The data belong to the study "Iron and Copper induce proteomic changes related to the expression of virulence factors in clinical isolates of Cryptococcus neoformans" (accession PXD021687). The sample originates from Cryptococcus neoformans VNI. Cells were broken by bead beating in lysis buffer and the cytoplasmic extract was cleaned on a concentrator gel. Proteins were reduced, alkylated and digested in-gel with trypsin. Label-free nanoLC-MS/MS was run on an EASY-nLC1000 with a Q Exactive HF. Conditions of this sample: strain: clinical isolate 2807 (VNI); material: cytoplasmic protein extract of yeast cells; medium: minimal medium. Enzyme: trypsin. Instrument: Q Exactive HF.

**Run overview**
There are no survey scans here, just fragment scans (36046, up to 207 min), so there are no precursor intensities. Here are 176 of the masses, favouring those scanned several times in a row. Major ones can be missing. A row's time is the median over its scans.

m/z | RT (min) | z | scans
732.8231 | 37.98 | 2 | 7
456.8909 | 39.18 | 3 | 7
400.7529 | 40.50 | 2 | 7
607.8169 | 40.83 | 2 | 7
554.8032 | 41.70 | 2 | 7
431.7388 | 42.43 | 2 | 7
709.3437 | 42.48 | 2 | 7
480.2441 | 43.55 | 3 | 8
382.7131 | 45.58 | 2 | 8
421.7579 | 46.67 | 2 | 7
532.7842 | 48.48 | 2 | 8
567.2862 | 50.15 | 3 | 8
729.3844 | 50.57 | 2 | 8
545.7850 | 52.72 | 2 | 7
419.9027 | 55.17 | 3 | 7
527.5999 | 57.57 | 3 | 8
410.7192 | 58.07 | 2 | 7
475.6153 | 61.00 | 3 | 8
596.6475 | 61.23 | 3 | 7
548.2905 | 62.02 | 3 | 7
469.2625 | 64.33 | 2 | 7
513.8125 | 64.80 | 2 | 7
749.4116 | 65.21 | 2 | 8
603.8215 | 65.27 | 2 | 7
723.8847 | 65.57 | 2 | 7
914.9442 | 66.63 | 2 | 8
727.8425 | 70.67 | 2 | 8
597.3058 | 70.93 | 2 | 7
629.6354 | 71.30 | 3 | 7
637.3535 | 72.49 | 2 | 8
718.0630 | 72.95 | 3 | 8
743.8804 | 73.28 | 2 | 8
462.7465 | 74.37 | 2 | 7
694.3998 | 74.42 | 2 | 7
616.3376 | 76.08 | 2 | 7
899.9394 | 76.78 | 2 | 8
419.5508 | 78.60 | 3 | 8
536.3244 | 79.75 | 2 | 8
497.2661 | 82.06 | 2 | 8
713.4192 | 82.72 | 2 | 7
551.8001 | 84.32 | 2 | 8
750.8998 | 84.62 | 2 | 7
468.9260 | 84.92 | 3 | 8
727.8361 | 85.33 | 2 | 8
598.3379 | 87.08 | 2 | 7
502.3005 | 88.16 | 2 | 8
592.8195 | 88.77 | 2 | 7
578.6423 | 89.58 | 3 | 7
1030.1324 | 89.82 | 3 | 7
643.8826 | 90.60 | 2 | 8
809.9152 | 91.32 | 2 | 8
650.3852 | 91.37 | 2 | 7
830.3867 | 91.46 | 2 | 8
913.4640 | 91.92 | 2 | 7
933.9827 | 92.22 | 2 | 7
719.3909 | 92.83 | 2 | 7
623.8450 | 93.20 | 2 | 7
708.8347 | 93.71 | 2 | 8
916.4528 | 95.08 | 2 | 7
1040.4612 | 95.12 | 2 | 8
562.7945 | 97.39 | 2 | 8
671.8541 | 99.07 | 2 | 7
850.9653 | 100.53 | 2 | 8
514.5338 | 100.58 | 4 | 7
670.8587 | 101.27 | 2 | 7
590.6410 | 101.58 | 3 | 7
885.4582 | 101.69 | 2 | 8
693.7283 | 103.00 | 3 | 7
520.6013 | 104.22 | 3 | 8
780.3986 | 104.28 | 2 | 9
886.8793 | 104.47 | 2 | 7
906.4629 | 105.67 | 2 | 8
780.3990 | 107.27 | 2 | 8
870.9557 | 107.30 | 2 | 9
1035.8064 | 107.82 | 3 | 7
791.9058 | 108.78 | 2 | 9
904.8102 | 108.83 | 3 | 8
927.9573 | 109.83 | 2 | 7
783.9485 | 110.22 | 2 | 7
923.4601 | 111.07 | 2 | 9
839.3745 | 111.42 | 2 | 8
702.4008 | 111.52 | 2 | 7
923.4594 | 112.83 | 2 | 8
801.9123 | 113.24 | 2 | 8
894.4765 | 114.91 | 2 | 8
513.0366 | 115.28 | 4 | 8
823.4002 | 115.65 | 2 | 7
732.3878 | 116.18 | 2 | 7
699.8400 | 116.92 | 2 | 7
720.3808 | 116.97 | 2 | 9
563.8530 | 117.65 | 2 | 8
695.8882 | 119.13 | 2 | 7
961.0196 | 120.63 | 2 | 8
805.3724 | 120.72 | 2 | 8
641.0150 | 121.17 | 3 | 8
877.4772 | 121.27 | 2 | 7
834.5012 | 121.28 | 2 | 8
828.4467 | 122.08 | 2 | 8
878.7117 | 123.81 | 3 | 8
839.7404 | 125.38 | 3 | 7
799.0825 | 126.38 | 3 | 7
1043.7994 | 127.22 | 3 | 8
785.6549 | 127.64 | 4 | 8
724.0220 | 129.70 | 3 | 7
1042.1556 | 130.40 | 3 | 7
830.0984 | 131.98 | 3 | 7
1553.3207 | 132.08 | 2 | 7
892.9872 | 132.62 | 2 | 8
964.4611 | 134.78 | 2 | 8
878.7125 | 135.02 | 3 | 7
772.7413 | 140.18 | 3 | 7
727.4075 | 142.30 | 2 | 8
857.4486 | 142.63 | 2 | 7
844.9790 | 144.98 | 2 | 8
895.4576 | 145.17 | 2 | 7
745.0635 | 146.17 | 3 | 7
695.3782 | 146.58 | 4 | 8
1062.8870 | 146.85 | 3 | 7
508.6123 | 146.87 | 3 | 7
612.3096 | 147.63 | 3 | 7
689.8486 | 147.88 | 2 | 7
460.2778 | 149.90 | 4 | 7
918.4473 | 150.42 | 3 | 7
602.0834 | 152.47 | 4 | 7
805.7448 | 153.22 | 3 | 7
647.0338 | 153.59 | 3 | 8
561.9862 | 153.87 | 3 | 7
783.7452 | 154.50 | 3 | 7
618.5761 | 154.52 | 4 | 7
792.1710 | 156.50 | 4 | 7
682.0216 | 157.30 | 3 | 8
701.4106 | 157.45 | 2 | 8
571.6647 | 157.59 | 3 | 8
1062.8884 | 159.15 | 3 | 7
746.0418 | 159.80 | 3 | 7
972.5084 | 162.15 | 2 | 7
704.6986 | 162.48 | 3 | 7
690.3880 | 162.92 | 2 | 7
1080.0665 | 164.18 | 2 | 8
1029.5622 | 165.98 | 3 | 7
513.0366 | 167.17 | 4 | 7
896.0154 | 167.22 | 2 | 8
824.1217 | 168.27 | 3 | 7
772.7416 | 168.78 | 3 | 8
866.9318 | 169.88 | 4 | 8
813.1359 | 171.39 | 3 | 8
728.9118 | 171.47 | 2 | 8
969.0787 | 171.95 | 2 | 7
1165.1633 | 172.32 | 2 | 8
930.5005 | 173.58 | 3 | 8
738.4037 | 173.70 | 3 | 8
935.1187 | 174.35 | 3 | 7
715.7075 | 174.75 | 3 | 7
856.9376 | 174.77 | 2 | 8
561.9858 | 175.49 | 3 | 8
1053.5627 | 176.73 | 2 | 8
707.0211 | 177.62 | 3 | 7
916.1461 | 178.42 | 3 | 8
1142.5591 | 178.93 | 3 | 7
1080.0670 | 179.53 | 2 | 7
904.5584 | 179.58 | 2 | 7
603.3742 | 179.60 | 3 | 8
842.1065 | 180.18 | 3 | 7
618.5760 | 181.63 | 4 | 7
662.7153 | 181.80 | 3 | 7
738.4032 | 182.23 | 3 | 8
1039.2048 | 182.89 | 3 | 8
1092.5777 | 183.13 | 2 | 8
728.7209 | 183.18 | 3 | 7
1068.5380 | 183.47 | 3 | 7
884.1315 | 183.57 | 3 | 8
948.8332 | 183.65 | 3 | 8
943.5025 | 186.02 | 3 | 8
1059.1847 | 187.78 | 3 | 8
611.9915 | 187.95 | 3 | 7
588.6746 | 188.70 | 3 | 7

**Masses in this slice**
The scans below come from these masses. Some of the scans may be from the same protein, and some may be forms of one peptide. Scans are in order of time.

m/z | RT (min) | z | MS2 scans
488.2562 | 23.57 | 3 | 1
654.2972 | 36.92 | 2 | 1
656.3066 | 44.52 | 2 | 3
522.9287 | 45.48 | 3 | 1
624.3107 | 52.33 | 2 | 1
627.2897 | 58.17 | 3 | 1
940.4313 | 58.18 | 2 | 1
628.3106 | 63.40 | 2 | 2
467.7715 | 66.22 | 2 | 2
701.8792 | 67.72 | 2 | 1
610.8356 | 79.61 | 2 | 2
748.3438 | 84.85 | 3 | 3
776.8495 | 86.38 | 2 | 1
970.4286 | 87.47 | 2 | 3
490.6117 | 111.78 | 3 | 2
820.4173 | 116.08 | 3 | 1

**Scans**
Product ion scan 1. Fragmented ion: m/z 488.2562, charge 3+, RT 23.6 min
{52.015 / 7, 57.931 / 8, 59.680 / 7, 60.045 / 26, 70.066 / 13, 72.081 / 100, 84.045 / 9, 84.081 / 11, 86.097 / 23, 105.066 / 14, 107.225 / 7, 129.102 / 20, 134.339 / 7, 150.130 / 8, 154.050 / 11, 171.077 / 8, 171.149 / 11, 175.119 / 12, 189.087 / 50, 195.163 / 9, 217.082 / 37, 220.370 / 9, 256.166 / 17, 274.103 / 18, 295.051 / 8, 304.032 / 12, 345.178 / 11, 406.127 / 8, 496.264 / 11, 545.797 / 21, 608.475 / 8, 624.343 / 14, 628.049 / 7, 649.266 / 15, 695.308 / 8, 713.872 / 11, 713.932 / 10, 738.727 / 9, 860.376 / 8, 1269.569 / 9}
Peaks accounted for: no ion series assigned
Likeliest peptide: unassigned

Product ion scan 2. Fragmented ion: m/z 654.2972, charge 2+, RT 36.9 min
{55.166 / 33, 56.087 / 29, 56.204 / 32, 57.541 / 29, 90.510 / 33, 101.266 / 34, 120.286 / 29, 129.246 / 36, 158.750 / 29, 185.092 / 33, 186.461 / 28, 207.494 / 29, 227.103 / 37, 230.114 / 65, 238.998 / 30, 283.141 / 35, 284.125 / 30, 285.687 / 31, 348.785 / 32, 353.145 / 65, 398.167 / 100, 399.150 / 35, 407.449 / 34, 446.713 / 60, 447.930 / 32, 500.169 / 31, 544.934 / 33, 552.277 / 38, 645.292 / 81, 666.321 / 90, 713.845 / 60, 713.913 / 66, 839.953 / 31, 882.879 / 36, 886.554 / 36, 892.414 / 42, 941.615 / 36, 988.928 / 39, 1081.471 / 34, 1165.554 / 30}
Peaks accounted for:
552.28  y4
666.32  y6 +GG
892.41  y8 +PE
446.71  y8^2+
230.11  b2 +QT
283.14  b3-H2O
284.13  b3-NH3
398.17  b4-H2O
399.15  b4-NH3
645.29  parent-H2O^2+
Likeliest peptide: QTADPEGGTEFR (prob. 90%)
Protein: CAP64 gene product-related (CNAG_03644, J9VKK8)

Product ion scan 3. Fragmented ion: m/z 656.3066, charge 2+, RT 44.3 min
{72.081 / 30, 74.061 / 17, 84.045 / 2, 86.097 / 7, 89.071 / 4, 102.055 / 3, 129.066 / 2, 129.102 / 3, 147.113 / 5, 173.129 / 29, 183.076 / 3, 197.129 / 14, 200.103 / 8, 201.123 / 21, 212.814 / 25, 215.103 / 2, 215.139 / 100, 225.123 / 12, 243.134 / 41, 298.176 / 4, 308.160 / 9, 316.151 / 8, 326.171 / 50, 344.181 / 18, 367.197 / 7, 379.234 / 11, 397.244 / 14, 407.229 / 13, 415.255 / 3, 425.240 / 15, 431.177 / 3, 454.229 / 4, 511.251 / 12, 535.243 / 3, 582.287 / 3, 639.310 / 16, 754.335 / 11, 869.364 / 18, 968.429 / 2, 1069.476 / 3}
Peaks accounted for:
147.11  y1 +K
367.20  y3 +GY
454.23  y4 +S
511.25  y5 +G
582.29  y6 +A
639.31  y7 +G
754.34  y8 +D
869.36  y9 +D
968.43  y10 +V
1069.48  y11 +T
535.24  y11^2+
243.13  b2 +EI
344.18  b3 +T
129.10  y1-H2O
225.12  b2-H2O
326.17  b3-H2O
425.24  b4-H2O
102.06  a1
215.14  a2
129.07  internal GA
173.13  internal TV-CO
201.12  internal TV
215.10  internal VD
316.15  internal TVD
431.18  internal TVDD
72.08  imm V
74.06  imm T
84.05  imm E-H2O
86.10  imm L/I
Likeliest peptide: EITVDDGAGSGYK (prob. 99%)
Protein: Glucose-6-phosphate 1-epimerase (CNAG_07559, J9VQU0)

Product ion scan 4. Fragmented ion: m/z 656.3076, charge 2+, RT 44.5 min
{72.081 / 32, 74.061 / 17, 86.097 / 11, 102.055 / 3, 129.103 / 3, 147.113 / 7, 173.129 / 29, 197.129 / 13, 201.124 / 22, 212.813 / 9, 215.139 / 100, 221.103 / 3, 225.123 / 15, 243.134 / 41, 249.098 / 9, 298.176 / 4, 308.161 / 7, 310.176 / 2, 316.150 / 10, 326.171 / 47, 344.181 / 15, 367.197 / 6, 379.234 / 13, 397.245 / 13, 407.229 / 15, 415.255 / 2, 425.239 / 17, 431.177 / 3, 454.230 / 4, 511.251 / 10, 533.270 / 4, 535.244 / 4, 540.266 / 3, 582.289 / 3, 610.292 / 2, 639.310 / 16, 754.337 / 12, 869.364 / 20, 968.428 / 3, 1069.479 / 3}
Same precursor as scan 3 and at about the same time. The peaks in common include that scan's y5, y6, y7, y8, y9, y10, y11 and y11^2+.
Peaks accounted for:
147.11  y1 +K
310.18  y2 +Y
367.20  y3 +G
454.23  y4 +S
511.25  y5 +G
582.29  y6 +A
639.31  y7 +G
754.34  y8 +D
869.36  y9 +D
968.43  y10 +V
1069.48  y11 +T
535.24  y11^2+
243.13  b2 +EI
344.18  b3 +T
129.10  y1-H2O
225.12  b2-H2O
326.17  b3-H2O
425.24  b4-H2O
540.27  b5-H2O
102.06  a1
215.14  a2
173.13  internal TV-CO
201.12  internal TV
316.15  internal TVD
431.18  internal TVDD
72.08  imm V
74.06  imm T
86.10  imm L/I
Likeliest peptide: EITVDDGAGSGYK (prob. 99%)
Protein: Glucose-6-phosphate 1-epimerase (CNAG_07559, J9VQU0)

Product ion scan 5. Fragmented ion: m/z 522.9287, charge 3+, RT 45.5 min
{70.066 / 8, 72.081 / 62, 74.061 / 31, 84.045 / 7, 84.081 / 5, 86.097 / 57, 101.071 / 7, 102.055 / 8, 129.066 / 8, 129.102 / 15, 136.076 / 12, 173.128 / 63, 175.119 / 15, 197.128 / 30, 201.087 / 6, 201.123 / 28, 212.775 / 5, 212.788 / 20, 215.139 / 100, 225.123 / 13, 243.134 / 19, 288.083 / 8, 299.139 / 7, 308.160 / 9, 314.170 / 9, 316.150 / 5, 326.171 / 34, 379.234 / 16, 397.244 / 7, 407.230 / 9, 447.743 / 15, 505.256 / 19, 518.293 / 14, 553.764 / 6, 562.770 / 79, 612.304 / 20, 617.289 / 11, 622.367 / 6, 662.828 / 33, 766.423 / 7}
Compared with scan 4, this peptide measures about 255.16 Da heavier. Shared peaks include that scan's b2. Moved by the same mass, divided by the ion's charge: scan 4's y3 to 622.37 (y5 here), y5 to 766.42 (y7 here), y11^2+ to 662.83 (y13^2+ here).
Peaks accounted for:
175.12  y1 +R
622.37  y5
766.42  y7 +GS
447.74  y9^2+ +GA
505.26  y10^2+ +D
562.77  y11^2+ +D
612.30  y12^2+ +V
662.83  y13^2+ +T
243.13  b2 +EI
553.76  y11-H2O^2+
225.12  b2-H2O
326.17  b3-H2O
102.06  a1
215.14  a2
101.07  internal GA-CO
129.07  internal GA
173.13  internal TV-CO
201.12  internal TV
288.08  internal DDG
316.15  internal TVD
72.08  imm V
74.06  imm T
84.05  imm E-H2O
84.08  imm K-NH3
86.10  imm L/I
136.08  imm Y
Likeliest peptide: EITVDDGAGSGYKVR (prob. 99%)
Protein: Glucose-6-phosphate 1-epimerase (CNAG_07559, J9VQU0)

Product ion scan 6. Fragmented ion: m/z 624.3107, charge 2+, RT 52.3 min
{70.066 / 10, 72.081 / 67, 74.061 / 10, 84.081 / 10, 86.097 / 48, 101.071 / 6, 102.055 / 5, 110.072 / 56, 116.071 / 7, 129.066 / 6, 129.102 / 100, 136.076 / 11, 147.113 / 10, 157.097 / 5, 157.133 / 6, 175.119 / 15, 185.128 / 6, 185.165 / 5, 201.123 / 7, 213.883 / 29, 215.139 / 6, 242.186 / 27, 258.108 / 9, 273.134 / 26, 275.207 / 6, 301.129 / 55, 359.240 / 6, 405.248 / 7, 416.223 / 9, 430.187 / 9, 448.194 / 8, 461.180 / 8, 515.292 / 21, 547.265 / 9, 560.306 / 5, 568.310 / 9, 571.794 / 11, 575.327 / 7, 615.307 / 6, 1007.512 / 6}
Peaks accounted for:
175.12  y1 +R
416.22  y4 +PGS
515.29  y5 +V
301.13  b2 +HY
448.19  b3 +F
547.27  b4 +V
430.19  b3-H2O
273.13  a2
615.31  parent-H2O^2+
70.07  imm P
72.08  imm V
110.07  imm H
136.08  imm Y
Likeliest peptide: HYFVADVPGSR (prob. 99%)
Protein: CAP64 gene product-related (CNAG_03644, J9VKK8)

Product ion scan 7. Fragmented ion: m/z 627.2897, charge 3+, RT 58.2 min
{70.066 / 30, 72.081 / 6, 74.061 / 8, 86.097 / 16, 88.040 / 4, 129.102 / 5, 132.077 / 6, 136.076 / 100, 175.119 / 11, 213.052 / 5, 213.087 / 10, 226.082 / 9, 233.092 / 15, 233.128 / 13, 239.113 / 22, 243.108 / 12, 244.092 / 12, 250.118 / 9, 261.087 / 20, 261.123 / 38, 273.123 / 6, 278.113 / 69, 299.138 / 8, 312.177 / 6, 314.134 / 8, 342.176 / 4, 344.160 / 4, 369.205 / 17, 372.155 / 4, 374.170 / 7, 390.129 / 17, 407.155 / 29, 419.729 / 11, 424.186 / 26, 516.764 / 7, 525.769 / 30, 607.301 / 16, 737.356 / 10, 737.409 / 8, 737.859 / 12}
Peaks accounted for:
175.12  y1 +R
312.18  y2 +H
737.41  y6
369.21  y6^2+
419.73  y7^2+ +T
525.77  y9^2+ +PD
607.30  y10^2+ +Y
737.36  y12^2+ +PY
278.11  b2 +YN
407.16  b3 +E
516.76  y9-H2O^2+
261.09  b2-NH3
390.13  b3-NH3
250.12  a2
213.09  internal PD
226.08  internal NE-H2O
233.13  internal PY-CO
244.09  internal NE
261.12  internal PY
314.13  internal PDT
424.19  internal PYY
70.07  imm P
74.06  imm T
86.10  imm L/I
88.04  imm D
136.08  imm Y
737.86  y12^2+ 13C
Likeliest peptide: YNEPYYPDTPTNLHR (prob. 99%)
Protein: CAP64 gene product-related (CNAG_03644, J9VKK8)

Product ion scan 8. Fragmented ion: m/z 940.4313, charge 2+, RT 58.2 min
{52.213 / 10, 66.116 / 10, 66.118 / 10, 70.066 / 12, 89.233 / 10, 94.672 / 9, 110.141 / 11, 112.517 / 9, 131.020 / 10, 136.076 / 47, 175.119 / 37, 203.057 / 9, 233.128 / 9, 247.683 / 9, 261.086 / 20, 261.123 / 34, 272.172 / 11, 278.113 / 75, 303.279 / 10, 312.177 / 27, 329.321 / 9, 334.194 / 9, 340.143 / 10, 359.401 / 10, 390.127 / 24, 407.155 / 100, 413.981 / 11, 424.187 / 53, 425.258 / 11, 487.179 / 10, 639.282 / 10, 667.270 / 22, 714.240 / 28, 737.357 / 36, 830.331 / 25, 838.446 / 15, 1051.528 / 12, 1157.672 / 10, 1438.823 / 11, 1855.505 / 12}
Same neutral mass as scan 7, in a different charge state and at about the same time. The peaks in common include scan 7's b2, b3, y1, y2 and y12^2+.
Peaks accounted for:
175.12  y1 +R
312.18  y2 +H
425.26  y3 +L
838.45  y7
737.36  y12^2+
278.11  b2 +YN
407.16  b3 +E
667.27  b5 +PY
830.33  b6 +Y
261.09  b2-NH3
390.13  b3-NH3
487.18  b4-NH3
233.13  internal PY-CO
261.12  internal PY
424.19  internal PYY
70.07  imm P
136.08  imm Y
Likeliest peptide: YNEPYYPDTPTNLHR (prob. 99%)
Protein: CAP64 gene product-related (CNAG_03644, J9VKK8)

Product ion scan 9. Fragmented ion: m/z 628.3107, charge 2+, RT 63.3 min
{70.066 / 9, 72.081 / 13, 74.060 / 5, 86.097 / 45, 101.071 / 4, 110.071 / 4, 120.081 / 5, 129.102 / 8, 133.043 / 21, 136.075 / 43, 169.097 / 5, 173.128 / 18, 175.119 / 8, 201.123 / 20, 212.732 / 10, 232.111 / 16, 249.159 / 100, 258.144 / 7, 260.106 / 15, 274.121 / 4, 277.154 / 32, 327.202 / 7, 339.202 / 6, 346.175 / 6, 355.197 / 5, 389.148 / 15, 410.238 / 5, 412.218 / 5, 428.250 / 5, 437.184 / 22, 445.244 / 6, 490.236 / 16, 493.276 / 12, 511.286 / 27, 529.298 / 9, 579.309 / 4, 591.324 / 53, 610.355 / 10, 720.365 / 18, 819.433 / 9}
Peaks accounted for:
175.12  y1 +R
591.32  y5
720.37  y6 +E
819.43  y7 +V
490.24  y8^2+ +C[+57.0215]
277.15  b2 +YI
437.18  b3 +C[+57.0215]
249.16  a2
232.11  internal C[+57.0215]V-CO
260.11  internal C[+57.0215]V
274.12  internal IC[+57.0215]
389.15  internal C[+57.0215]VE
70.07  imm P
72.08  imm V
86.10  imm L/I
133.04  imm C(cam)
136.08  imm Y
Likeliest peptide: YIC[+57.0215]VEPGYVR (prob. 99%)
Protein: Glucose-6-phosphate 1-epimerase (CNAG_07559, J9VQU0)

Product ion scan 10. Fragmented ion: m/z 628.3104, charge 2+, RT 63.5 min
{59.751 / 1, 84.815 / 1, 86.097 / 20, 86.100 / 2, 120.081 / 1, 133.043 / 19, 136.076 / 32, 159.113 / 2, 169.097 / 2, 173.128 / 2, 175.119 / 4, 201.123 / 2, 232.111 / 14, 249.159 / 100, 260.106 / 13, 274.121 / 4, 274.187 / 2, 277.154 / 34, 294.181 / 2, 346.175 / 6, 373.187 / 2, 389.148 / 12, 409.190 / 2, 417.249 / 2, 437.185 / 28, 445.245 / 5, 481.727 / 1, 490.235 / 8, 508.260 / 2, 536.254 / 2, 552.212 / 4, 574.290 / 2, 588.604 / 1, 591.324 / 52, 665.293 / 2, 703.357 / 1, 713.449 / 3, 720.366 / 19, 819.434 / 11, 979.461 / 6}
The same precursor as scan 9 and at about the same time. Recurring here: scan 9's b2, b3, y1, y5, y6, y7 and y8^2+.
Peaks accounted for:
175.12  y1 +R
274.19  y2 +V
591.32  y5 +PGY
720.37  y6 +E
819.43  y7 +V
979.46  y8 +C[+57.0215]
490.24  y8^2+
277.15  b2 +YI
437.19  b3 +C[+57.0215]
536.25  b4 +V
665.29  b5 +E
481.73  y8-NH3^2+
249.16  a2
409.19  a3
508.26  a4
232.11  internal C[+57.0215]V-CO
260.11  internal C[+57.0215]V
274.12  internal IC[+57.0215]
373.19  internal IC[+57.0215]V
389.15  internal C[+57.0215]VE
86.10  imm L/I
133.04  imm C(cam)
136.08  imm Y
Likeliest peptide: YIC[+57.0215]VEPGYVR (prob. 99%)
Protein: Glucose-6-phosphate 1-epimerase (CNAG_07559, J9VQU0)

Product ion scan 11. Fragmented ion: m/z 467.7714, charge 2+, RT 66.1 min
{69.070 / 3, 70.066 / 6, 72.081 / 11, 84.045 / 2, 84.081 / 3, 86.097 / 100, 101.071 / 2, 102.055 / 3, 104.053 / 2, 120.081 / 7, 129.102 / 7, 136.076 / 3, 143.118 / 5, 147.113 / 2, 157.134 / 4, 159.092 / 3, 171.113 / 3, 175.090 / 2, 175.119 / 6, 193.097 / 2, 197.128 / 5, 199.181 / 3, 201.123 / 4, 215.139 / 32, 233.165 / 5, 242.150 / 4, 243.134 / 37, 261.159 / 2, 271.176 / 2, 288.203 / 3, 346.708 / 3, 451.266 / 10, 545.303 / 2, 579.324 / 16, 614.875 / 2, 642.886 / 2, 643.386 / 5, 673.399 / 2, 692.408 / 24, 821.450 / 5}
Peaks accounted for:
175.12  y1 +R
288.20  y2 +L
451.27  y3 +Y
579.32  y4 +Q
692.41  y5 +I
346.71  y5^2+
821.45  y6 +E
243.13  b2 +IE
271.18  y2-NH3
215.14  a2
242.15  internal IQ
84.05  imm E-H2O
86.10  imm L/I
101.07  imm Q
102.06  imm E
136.08  imm Y
Likeliest peptide: IEIQYLR (prob. 99%)
Protein: CAP64 gene product-related (CNAG_03644, J9VKK8)

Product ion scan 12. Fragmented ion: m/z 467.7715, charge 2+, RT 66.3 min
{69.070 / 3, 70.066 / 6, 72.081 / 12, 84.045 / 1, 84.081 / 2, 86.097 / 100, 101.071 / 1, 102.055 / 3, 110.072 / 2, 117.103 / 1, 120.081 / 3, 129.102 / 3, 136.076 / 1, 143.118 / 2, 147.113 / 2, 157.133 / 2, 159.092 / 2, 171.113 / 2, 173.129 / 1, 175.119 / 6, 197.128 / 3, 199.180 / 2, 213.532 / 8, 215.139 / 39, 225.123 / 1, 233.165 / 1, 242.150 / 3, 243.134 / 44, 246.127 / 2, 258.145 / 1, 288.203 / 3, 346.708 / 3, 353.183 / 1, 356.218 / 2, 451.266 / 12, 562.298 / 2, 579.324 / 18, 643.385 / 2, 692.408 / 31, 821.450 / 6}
The same precursor as scan 11 and at about the same time. Shared peaks include scan 11's b2, y1, y2, y3, y4, y5, y5^2+ and y6.
Peaks accounted for:
175.12  y1 +R
288.20  y2 +L
451.27  y3 +Y
579.32  y4 +Q
692.41  y5 +I
346.71  y5^2+
821.45  y6 +E
243.13  b2 +IE
356.22  b3 +I
562.30  y4-NH3
225.12  b2-H2O
215.14  a2
242.15  internal IQ
84.05  imm E-H2O
86.10  imm L/I
101.07  imm Q
102.06  imm E
136.08  imm Y
Likeliest peptide: IEIQYLR (prob. 99%)
Protein: CAP64 gene product-related (CNAG_03644, J9VKK8)

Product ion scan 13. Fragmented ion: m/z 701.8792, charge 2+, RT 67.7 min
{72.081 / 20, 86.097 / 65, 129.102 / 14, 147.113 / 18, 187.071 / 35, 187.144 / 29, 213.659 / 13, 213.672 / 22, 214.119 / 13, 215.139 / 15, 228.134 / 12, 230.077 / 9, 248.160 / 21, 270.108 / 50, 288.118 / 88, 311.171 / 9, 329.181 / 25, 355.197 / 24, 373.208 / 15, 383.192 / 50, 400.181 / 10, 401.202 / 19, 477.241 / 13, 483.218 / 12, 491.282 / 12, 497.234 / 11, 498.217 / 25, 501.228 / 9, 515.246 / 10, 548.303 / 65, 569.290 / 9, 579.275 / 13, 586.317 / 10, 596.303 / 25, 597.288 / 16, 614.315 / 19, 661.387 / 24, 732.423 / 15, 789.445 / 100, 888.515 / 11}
Peaks accounted for:
147.11  y1 +K
248.16  y2 +T
491.28  y5 +GSV
548.30  y6 +G
661.39  y7 +I
732.42  y8 +A
789.45  y9 +G
888.52  y10 +V
187.07  b2 +GE
288.12  b3 +T
401.20  b4 +I
515.25  b5 +N
614.32  b6 +V
129.10  y1-H2O
270.11  b3-H2O
383.19  b4-H2O
497.23  b5-H2O
498.22  b5-NH3
596.30  b6-H2O
597.29  b6-NH3
373.21  a4
586.32  a6
187.14  internal TI-CO
214.12  internal NV
215.14  internal TI
228.13  internal IN
311.17  internal TIN-H2O
329.18  internal TIN
72.08  imm V
86.10  imm L/I
Likeliest peptide: GETINVGAIGGSVTK (prob. 99%)
Protein: CAP64 gene product-related (CNAG_03644, J9VKK8)

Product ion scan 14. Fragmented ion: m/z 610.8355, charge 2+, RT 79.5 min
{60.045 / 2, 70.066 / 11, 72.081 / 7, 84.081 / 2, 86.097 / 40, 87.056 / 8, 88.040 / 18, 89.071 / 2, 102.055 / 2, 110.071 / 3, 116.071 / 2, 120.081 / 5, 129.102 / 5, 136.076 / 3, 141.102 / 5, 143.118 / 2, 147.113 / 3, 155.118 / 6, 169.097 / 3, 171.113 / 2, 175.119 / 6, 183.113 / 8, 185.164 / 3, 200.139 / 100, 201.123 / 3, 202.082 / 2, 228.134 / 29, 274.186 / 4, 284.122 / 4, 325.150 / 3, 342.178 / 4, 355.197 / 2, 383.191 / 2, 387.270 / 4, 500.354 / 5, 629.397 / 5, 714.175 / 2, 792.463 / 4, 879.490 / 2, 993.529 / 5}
Peaks accounted for:
175.12  y1 +R
274.19  y2 +V
387.27  y3 +L
500.35  y4 +L
629.40  y5 +E
792.46  y6 +Y
879.49  y7 +S
993.53  y8 +N
228.13  b2 +NI
342.18  b3 +N
325.15  b3-NH3
87.06  a1
200.14  a2
202.08  internal NS
60.05  imm S
72.08  imm V
86.10  imm L/I
102.06  imm E
136.08  imm Y
Likeliest peptide: NINSYELLVR (prob. 99%)
Protein: CAP64 gene product-related (CNAG_03644, J9VKK8)

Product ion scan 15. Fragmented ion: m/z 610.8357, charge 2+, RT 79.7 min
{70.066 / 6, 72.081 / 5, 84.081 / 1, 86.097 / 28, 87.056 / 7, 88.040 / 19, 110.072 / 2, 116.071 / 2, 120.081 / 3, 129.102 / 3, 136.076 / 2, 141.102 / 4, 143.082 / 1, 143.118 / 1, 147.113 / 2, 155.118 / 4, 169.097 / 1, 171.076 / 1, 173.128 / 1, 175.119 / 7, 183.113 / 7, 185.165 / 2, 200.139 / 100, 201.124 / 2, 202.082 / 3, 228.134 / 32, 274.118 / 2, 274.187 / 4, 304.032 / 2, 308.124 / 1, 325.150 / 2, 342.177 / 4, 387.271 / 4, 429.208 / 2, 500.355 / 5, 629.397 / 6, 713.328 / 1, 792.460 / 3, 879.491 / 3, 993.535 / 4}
The same precursor as scan 14 and at about the same time. Shared peaks include that scan's y1, y2, y3, y4, y5, y6, y7 and y8.
Peaks accounted for:
175.12  y1 +R
274.19  y2 +V
387.27  y3 +L
500.36  y4 +L
629.40  y5 +E
792.46  y6 +Y
879.49  y7 +S
993.54  y8 +N
228.13  b2 +NI
342.18  b3 +N
429.21  b4 +S
325.15  b3-NH3
87.06  a1
200.14  a2
202.08  internal NS
72.08  imm V
86.10  imm L/I
136.08  imm Y
Likeliest peptide: NINSYELLVR (prob. 99%)
Protein: CAP64 gene product-related (CNAG_03644, J9VKK8)

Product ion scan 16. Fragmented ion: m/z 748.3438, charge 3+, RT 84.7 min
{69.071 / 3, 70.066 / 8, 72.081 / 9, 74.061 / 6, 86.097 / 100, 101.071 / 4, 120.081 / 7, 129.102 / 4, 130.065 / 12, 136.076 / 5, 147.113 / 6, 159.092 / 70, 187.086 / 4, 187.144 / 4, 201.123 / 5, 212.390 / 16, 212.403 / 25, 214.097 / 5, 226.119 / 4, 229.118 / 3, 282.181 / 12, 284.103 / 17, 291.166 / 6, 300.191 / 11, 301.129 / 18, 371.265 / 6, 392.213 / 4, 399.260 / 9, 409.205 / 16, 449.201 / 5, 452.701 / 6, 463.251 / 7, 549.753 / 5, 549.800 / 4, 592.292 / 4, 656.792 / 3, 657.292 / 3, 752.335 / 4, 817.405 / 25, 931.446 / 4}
Peaks accounted for:
147.11  y1 +K
74.06  y1^2+
291.17  y3 +GS
392.21  y4 +T
463.25  y5 +A
592.29  y6 +E
817.41  y8 +PQ
409.21  y8^2+
931.45  y9 +N
752.34  b6
656.79  b10^2+
129.10  y1-H2O
226.12  internal PQ
301.13  internal WN
70.07  imm P
86.10  imm L/I
101.07  imm Q
120.08  imm F
159.09  imm W
657.29  b10^2+ 13C
Likeliest peptide: FRGFEDC[+57.0215]TIWNPQEATGSK (prob. 90%)
Protein: Glucose-6-phosphate 1-epimerase (CNAG_07559, J9VQU0)

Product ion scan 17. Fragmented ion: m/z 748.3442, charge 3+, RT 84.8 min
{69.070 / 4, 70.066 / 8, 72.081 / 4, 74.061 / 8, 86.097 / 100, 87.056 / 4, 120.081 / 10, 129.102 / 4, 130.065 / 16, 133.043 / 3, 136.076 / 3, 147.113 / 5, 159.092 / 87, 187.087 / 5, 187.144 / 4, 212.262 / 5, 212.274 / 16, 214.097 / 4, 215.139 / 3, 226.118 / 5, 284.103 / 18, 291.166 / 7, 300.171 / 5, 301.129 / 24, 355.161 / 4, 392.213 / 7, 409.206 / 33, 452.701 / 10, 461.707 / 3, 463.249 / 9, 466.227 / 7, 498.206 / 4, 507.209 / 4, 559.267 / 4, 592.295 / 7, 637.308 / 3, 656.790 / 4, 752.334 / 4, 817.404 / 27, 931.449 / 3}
Same precursor as scan 16 and at about the same time. The peaks in common include scan 16's y1^2+, y3, y4, y5, y6, y8, y8^2+ and y9.
Peaks accounted for:
147.11  y1 +K
74.06  y1^2+
291.17  y3 +GS
392.21  y4 +T
463.25  y5 +A
592.30  y6 +E
817.40  y8 +PQ
409.21  y8^2+
931.45  y9 +N
466.23  y9^2+
559.27  y10^2+ +W
637.31  b5
752.33  b6 +D
507.21  b8^2+ +C[+57.0215]T
656.79  b10^2+ +IW
129.10  y1-H2O
498.21  b8-H2O^2+
187.14  internal TI-CO
215.14  internal TI
226.12  internal PQ
300.17  internal IW
301.13  internal WN
355.16  internal PQE
70.07  imm P
86.10  imm L/I
87.06  imm N
120.08  imm F
133.04  imm C(cam)
159.09  imm W
Likeliest peptide: FRGFEDC[+57.0215]TIWNPQEATGSK (prob. 99%)
Protein: Glucose-6-phosphate 1-epimerase (CNAG_07559, J9VQU0)

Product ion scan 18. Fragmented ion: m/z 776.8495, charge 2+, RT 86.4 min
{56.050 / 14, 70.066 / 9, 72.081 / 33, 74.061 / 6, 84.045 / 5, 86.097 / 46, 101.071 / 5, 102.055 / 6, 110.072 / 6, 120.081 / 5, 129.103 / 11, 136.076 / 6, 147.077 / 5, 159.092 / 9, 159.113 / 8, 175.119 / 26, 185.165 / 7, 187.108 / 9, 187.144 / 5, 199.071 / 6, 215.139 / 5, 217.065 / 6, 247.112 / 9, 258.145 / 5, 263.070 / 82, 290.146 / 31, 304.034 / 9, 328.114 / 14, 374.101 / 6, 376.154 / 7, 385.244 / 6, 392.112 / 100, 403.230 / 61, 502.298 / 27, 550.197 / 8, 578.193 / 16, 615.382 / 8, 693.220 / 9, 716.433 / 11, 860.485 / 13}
Peaks accounted for:
175.12  y1 +R
290.15  y2 +D
403.23  y3 +I
502.30  y4 +V
615.38  y5 +L
716.43  y6 +T
860.49  y8 +GS
263.07  b2 +M[+15.9949]D
392.11  b3 +E
578.19  b4 +W
693.22  b5 +D
199.07  b2-CH4SO
328.11  b3-CH4SO
374.10  b3-H2O
550.20  a4
187.14  internal TL-CO
215.14  internal TL
72.08  imm V
74.06  imm T
84.05  imm E-H2O
86.10  imm L/I
102.06  imm E
159.09  imm W
Likeliest peptide: M[+15.9949]DEWDGSTLVIDR (prob. 99%)
Protein: Glucose-6-phosphate 1-epimerase (CNAG_07559, J9VQU0)

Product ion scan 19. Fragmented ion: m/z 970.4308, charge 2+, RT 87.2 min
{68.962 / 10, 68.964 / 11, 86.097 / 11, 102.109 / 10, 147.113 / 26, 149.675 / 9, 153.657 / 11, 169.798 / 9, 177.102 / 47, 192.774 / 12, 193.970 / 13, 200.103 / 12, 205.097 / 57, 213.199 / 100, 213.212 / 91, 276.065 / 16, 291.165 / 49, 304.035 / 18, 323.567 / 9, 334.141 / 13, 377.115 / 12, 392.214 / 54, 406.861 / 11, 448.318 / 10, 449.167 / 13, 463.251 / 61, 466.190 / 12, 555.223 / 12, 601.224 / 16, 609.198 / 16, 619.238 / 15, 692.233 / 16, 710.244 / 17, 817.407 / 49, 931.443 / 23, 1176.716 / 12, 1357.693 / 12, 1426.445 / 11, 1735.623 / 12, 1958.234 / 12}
Compared with scan 16, this peptide measures about 303.16 Da lighter. The peaks in common include that scan's y1, y3, y4, y5, y8 and y9. Shifted by that mass: scan 16's b6 to 449.17 (b4 here).
Peaks accounted for:
147.11  y1 +K
291.17  y3 +GS
392.21  y4 +T
463.25  y5 +A
817.41  y8 +PQE
931.44  y9 +N
205.10  b2 +GF
334.14  b3 +E
449.17  b4 +D
609.20  b5 +C[+57.0215]
710.24  b6 +T
692.23  b6-H2O
177.10  a2
276.07  internal DC[+57.0215]
377.12  internal DC[+57.0215]T
86.10  imm L/I
Likeliest peptide: GFEDC[+57.0215]TIWNPQEATGSK (prob. 99%)
Protein: Glucose-6-phosphate 1-epimerase (CNAG_07559, J9VQU0)

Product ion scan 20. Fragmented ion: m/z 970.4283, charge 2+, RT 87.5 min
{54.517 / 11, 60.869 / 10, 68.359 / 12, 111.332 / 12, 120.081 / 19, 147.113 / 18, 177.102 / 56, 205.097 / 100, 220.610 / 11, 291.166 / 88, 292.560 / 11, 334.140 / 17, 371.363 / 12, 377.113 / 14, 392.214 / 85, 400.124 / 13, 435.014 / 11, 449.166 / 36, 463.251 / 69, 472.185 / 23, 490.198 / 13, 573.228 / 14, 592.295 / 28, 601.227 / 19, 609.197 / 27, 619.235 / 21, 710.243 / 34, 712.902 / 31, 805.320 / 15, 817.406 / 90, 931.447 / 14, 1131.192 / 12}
Same precursor as scan 19 and at about the same time. Recurring here: scan 19's b5, b6, y1, y3, y4, y5, y8 and y9.
Peaks accounted for:
147.11  y1 +K
291.17  y3 +GS
392.21  y4 +T
463.25  y5 +A
592.30  y6 +E
817.41  y8 +PQ
931.45  y9 +N
205.10  b2 +GF
334.14  b3 +E
449.17  b4 +D
609.20  b5 +C[+57.0215]
710.24  b6 +T
805.32  b7-H2O
177.10  a2
377.11  internal DC[+57.0215]T
490.20  internal DC[+57.0215]TI
120.08  imm F
Likeliest peptide: GFEDC[+57.0215]TIWNPQEATGSK (prob. 99%)
Protein: Glucose-6-phosphate 1-epimerase (CNAG_07559, J9VQU0)

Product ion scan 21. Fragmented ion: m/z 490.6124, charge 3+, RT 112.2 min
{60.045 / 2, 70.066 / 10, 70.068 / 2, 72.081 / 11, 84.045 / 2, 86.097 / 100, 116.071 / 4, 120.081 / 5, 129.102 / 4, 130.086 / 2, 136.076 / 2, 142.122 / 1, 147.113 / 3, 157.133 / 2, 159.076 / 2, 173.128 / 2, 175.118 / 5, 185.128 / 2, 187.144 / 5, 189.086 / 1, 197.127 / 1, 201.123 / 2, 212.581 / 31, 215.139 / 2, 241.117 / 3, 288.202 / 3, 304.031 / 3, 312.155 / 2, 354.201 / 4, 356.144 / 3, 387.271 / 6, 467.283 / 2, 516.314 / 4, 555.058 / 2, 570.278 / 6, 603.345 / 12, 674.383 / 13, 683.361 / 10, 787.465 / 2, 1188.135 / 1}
Peaks accounted for: no ion series assigned
Likeliest peptide: unknown

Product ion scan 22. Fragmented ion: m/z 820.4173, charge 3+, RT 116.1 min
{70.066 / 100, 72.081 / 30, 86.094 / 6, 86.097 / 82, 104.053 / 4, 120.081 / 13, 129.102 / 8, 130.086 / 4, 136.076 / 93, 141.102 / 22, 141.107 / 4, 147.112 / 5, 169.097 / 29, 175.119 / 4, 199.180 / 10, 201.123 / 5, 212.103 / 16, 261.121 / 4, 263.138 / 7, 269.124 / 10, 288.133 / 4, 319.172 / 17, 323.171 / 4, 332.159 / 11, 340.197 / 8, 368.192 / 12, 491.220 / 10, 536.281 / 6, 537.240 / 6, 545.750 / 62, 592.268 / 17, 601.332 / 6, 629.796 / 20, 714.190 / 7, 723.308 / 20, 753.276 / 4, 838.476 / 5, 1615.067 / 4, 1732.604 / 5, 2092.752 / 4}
Peaks accounted for:
175.12  y1 +R
319.17  y3 +SG
491.22  y5 +GD
592.27  y6 +T
723.31  y7 +M
545.75  y11^2+
629.80  y13^2+ +PA
838.48  b7
601.33  b10^2+ +SLY
537.24  y11-NH3^2+
199.18  a2
141.10  internal PA-CO
169.10  internal PA
201.12  internal SL
212.10  internal PN
261.12  internal YP
269.12  internal PNG
332.16  internal YPA
368.19  internal PNGV
536.28  internal PAPNGV
70.07  imm P
72.08  imm V
86.10  imm L/I
104.05  imm M
120.08  imm F
136.08  imm Y
Likeliest peptide: IIFDHLVSLYPAPNGVMTGDSGR (prob. 90%)
Protein: CAP64 gene product-related (CNAG_03644, J9VKK8)

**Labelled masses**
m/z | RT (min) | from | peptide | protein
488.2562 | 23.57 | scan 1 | unlabelled | -
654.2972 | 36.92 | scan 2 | QTADPEGGTEFR | CAP64 gene product-related (J9VKK8)
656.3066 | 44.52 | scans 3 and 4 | EITVDDGAGSGYK | Glucose-6-phosphate 1-epimerase (J9VQU0)
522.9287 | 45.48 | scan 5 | EITVDDGAGSGYKVR | Glucose-6-phosphate 1-epimerase (J9VQU0)
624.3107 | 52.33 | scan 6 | HYFVADVPGSR | CAP64 gene product-related (J9VKK8)
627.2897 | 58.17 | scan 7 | YNEPYYPDTPTNLHR | CAP64 gene product-related (J9VKK8)
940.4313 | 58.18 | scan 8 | YNEPYYPDTPTNLHR | CAP64 gene product-related (J9VKK8)
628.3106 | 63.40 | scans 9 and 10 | YIC[+57.0215]VEPGYVR | Glucose-6-phosphate 1-epimerase (J9VQU0)
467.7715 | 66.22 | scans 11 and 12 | IEIQYLR | CAP64 gene product-related (J9VKK8)
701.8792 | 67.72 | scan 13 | GETINVGAIGGSVTK | CAP64 gene product-related (J9VKK8)
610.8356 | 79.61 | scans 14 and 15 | NINSYELLVR | CAP64 gene product-related (J9VKK8)
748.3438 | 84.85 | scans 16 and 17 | FRGFEDC[+57.0215]TIWNPQEATGSK | Glucose-6-phosphate 1-epimerase (J9VQU0)
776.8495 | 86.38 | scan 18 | M[+15.9949]DEWDGSTLVIDR | Glucose-6-phosphate 1-epimerase (J9VQU0)
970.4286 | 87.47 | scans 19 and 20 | GFEDC[+57.0215]TIWNPQEATGSK | Glucose-6-phosphate 1-epimerase (J9VQU0)
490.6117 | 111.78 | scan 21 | unlabelled | -
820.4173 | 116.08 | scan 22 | IIFDHLVSLYPAPNGVMTGDSGR | CAP64 gene product-related (J9VKK8)

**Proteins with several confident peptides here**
- Scans 2, 6, 7, 8, 11, 12, 13, 14, 15 and 22: 7 peptides of CAP64 gene product-related (CNAG_03644, J9VKK8). These scans cover residues 108-122, 129-166, 215-224, 397-407, 419-425 and 482-493 of its 500 residues.
- Scans 3, 4, 5, 9, 10, 16, 17, 18, 19 and 20: 6 peptides of Glucose-6-phosphate 1-epimerase (CNAG_07559, J9VQU0). These scans cover residues 184-196, 209-242 and 254-263 of its 283 residues.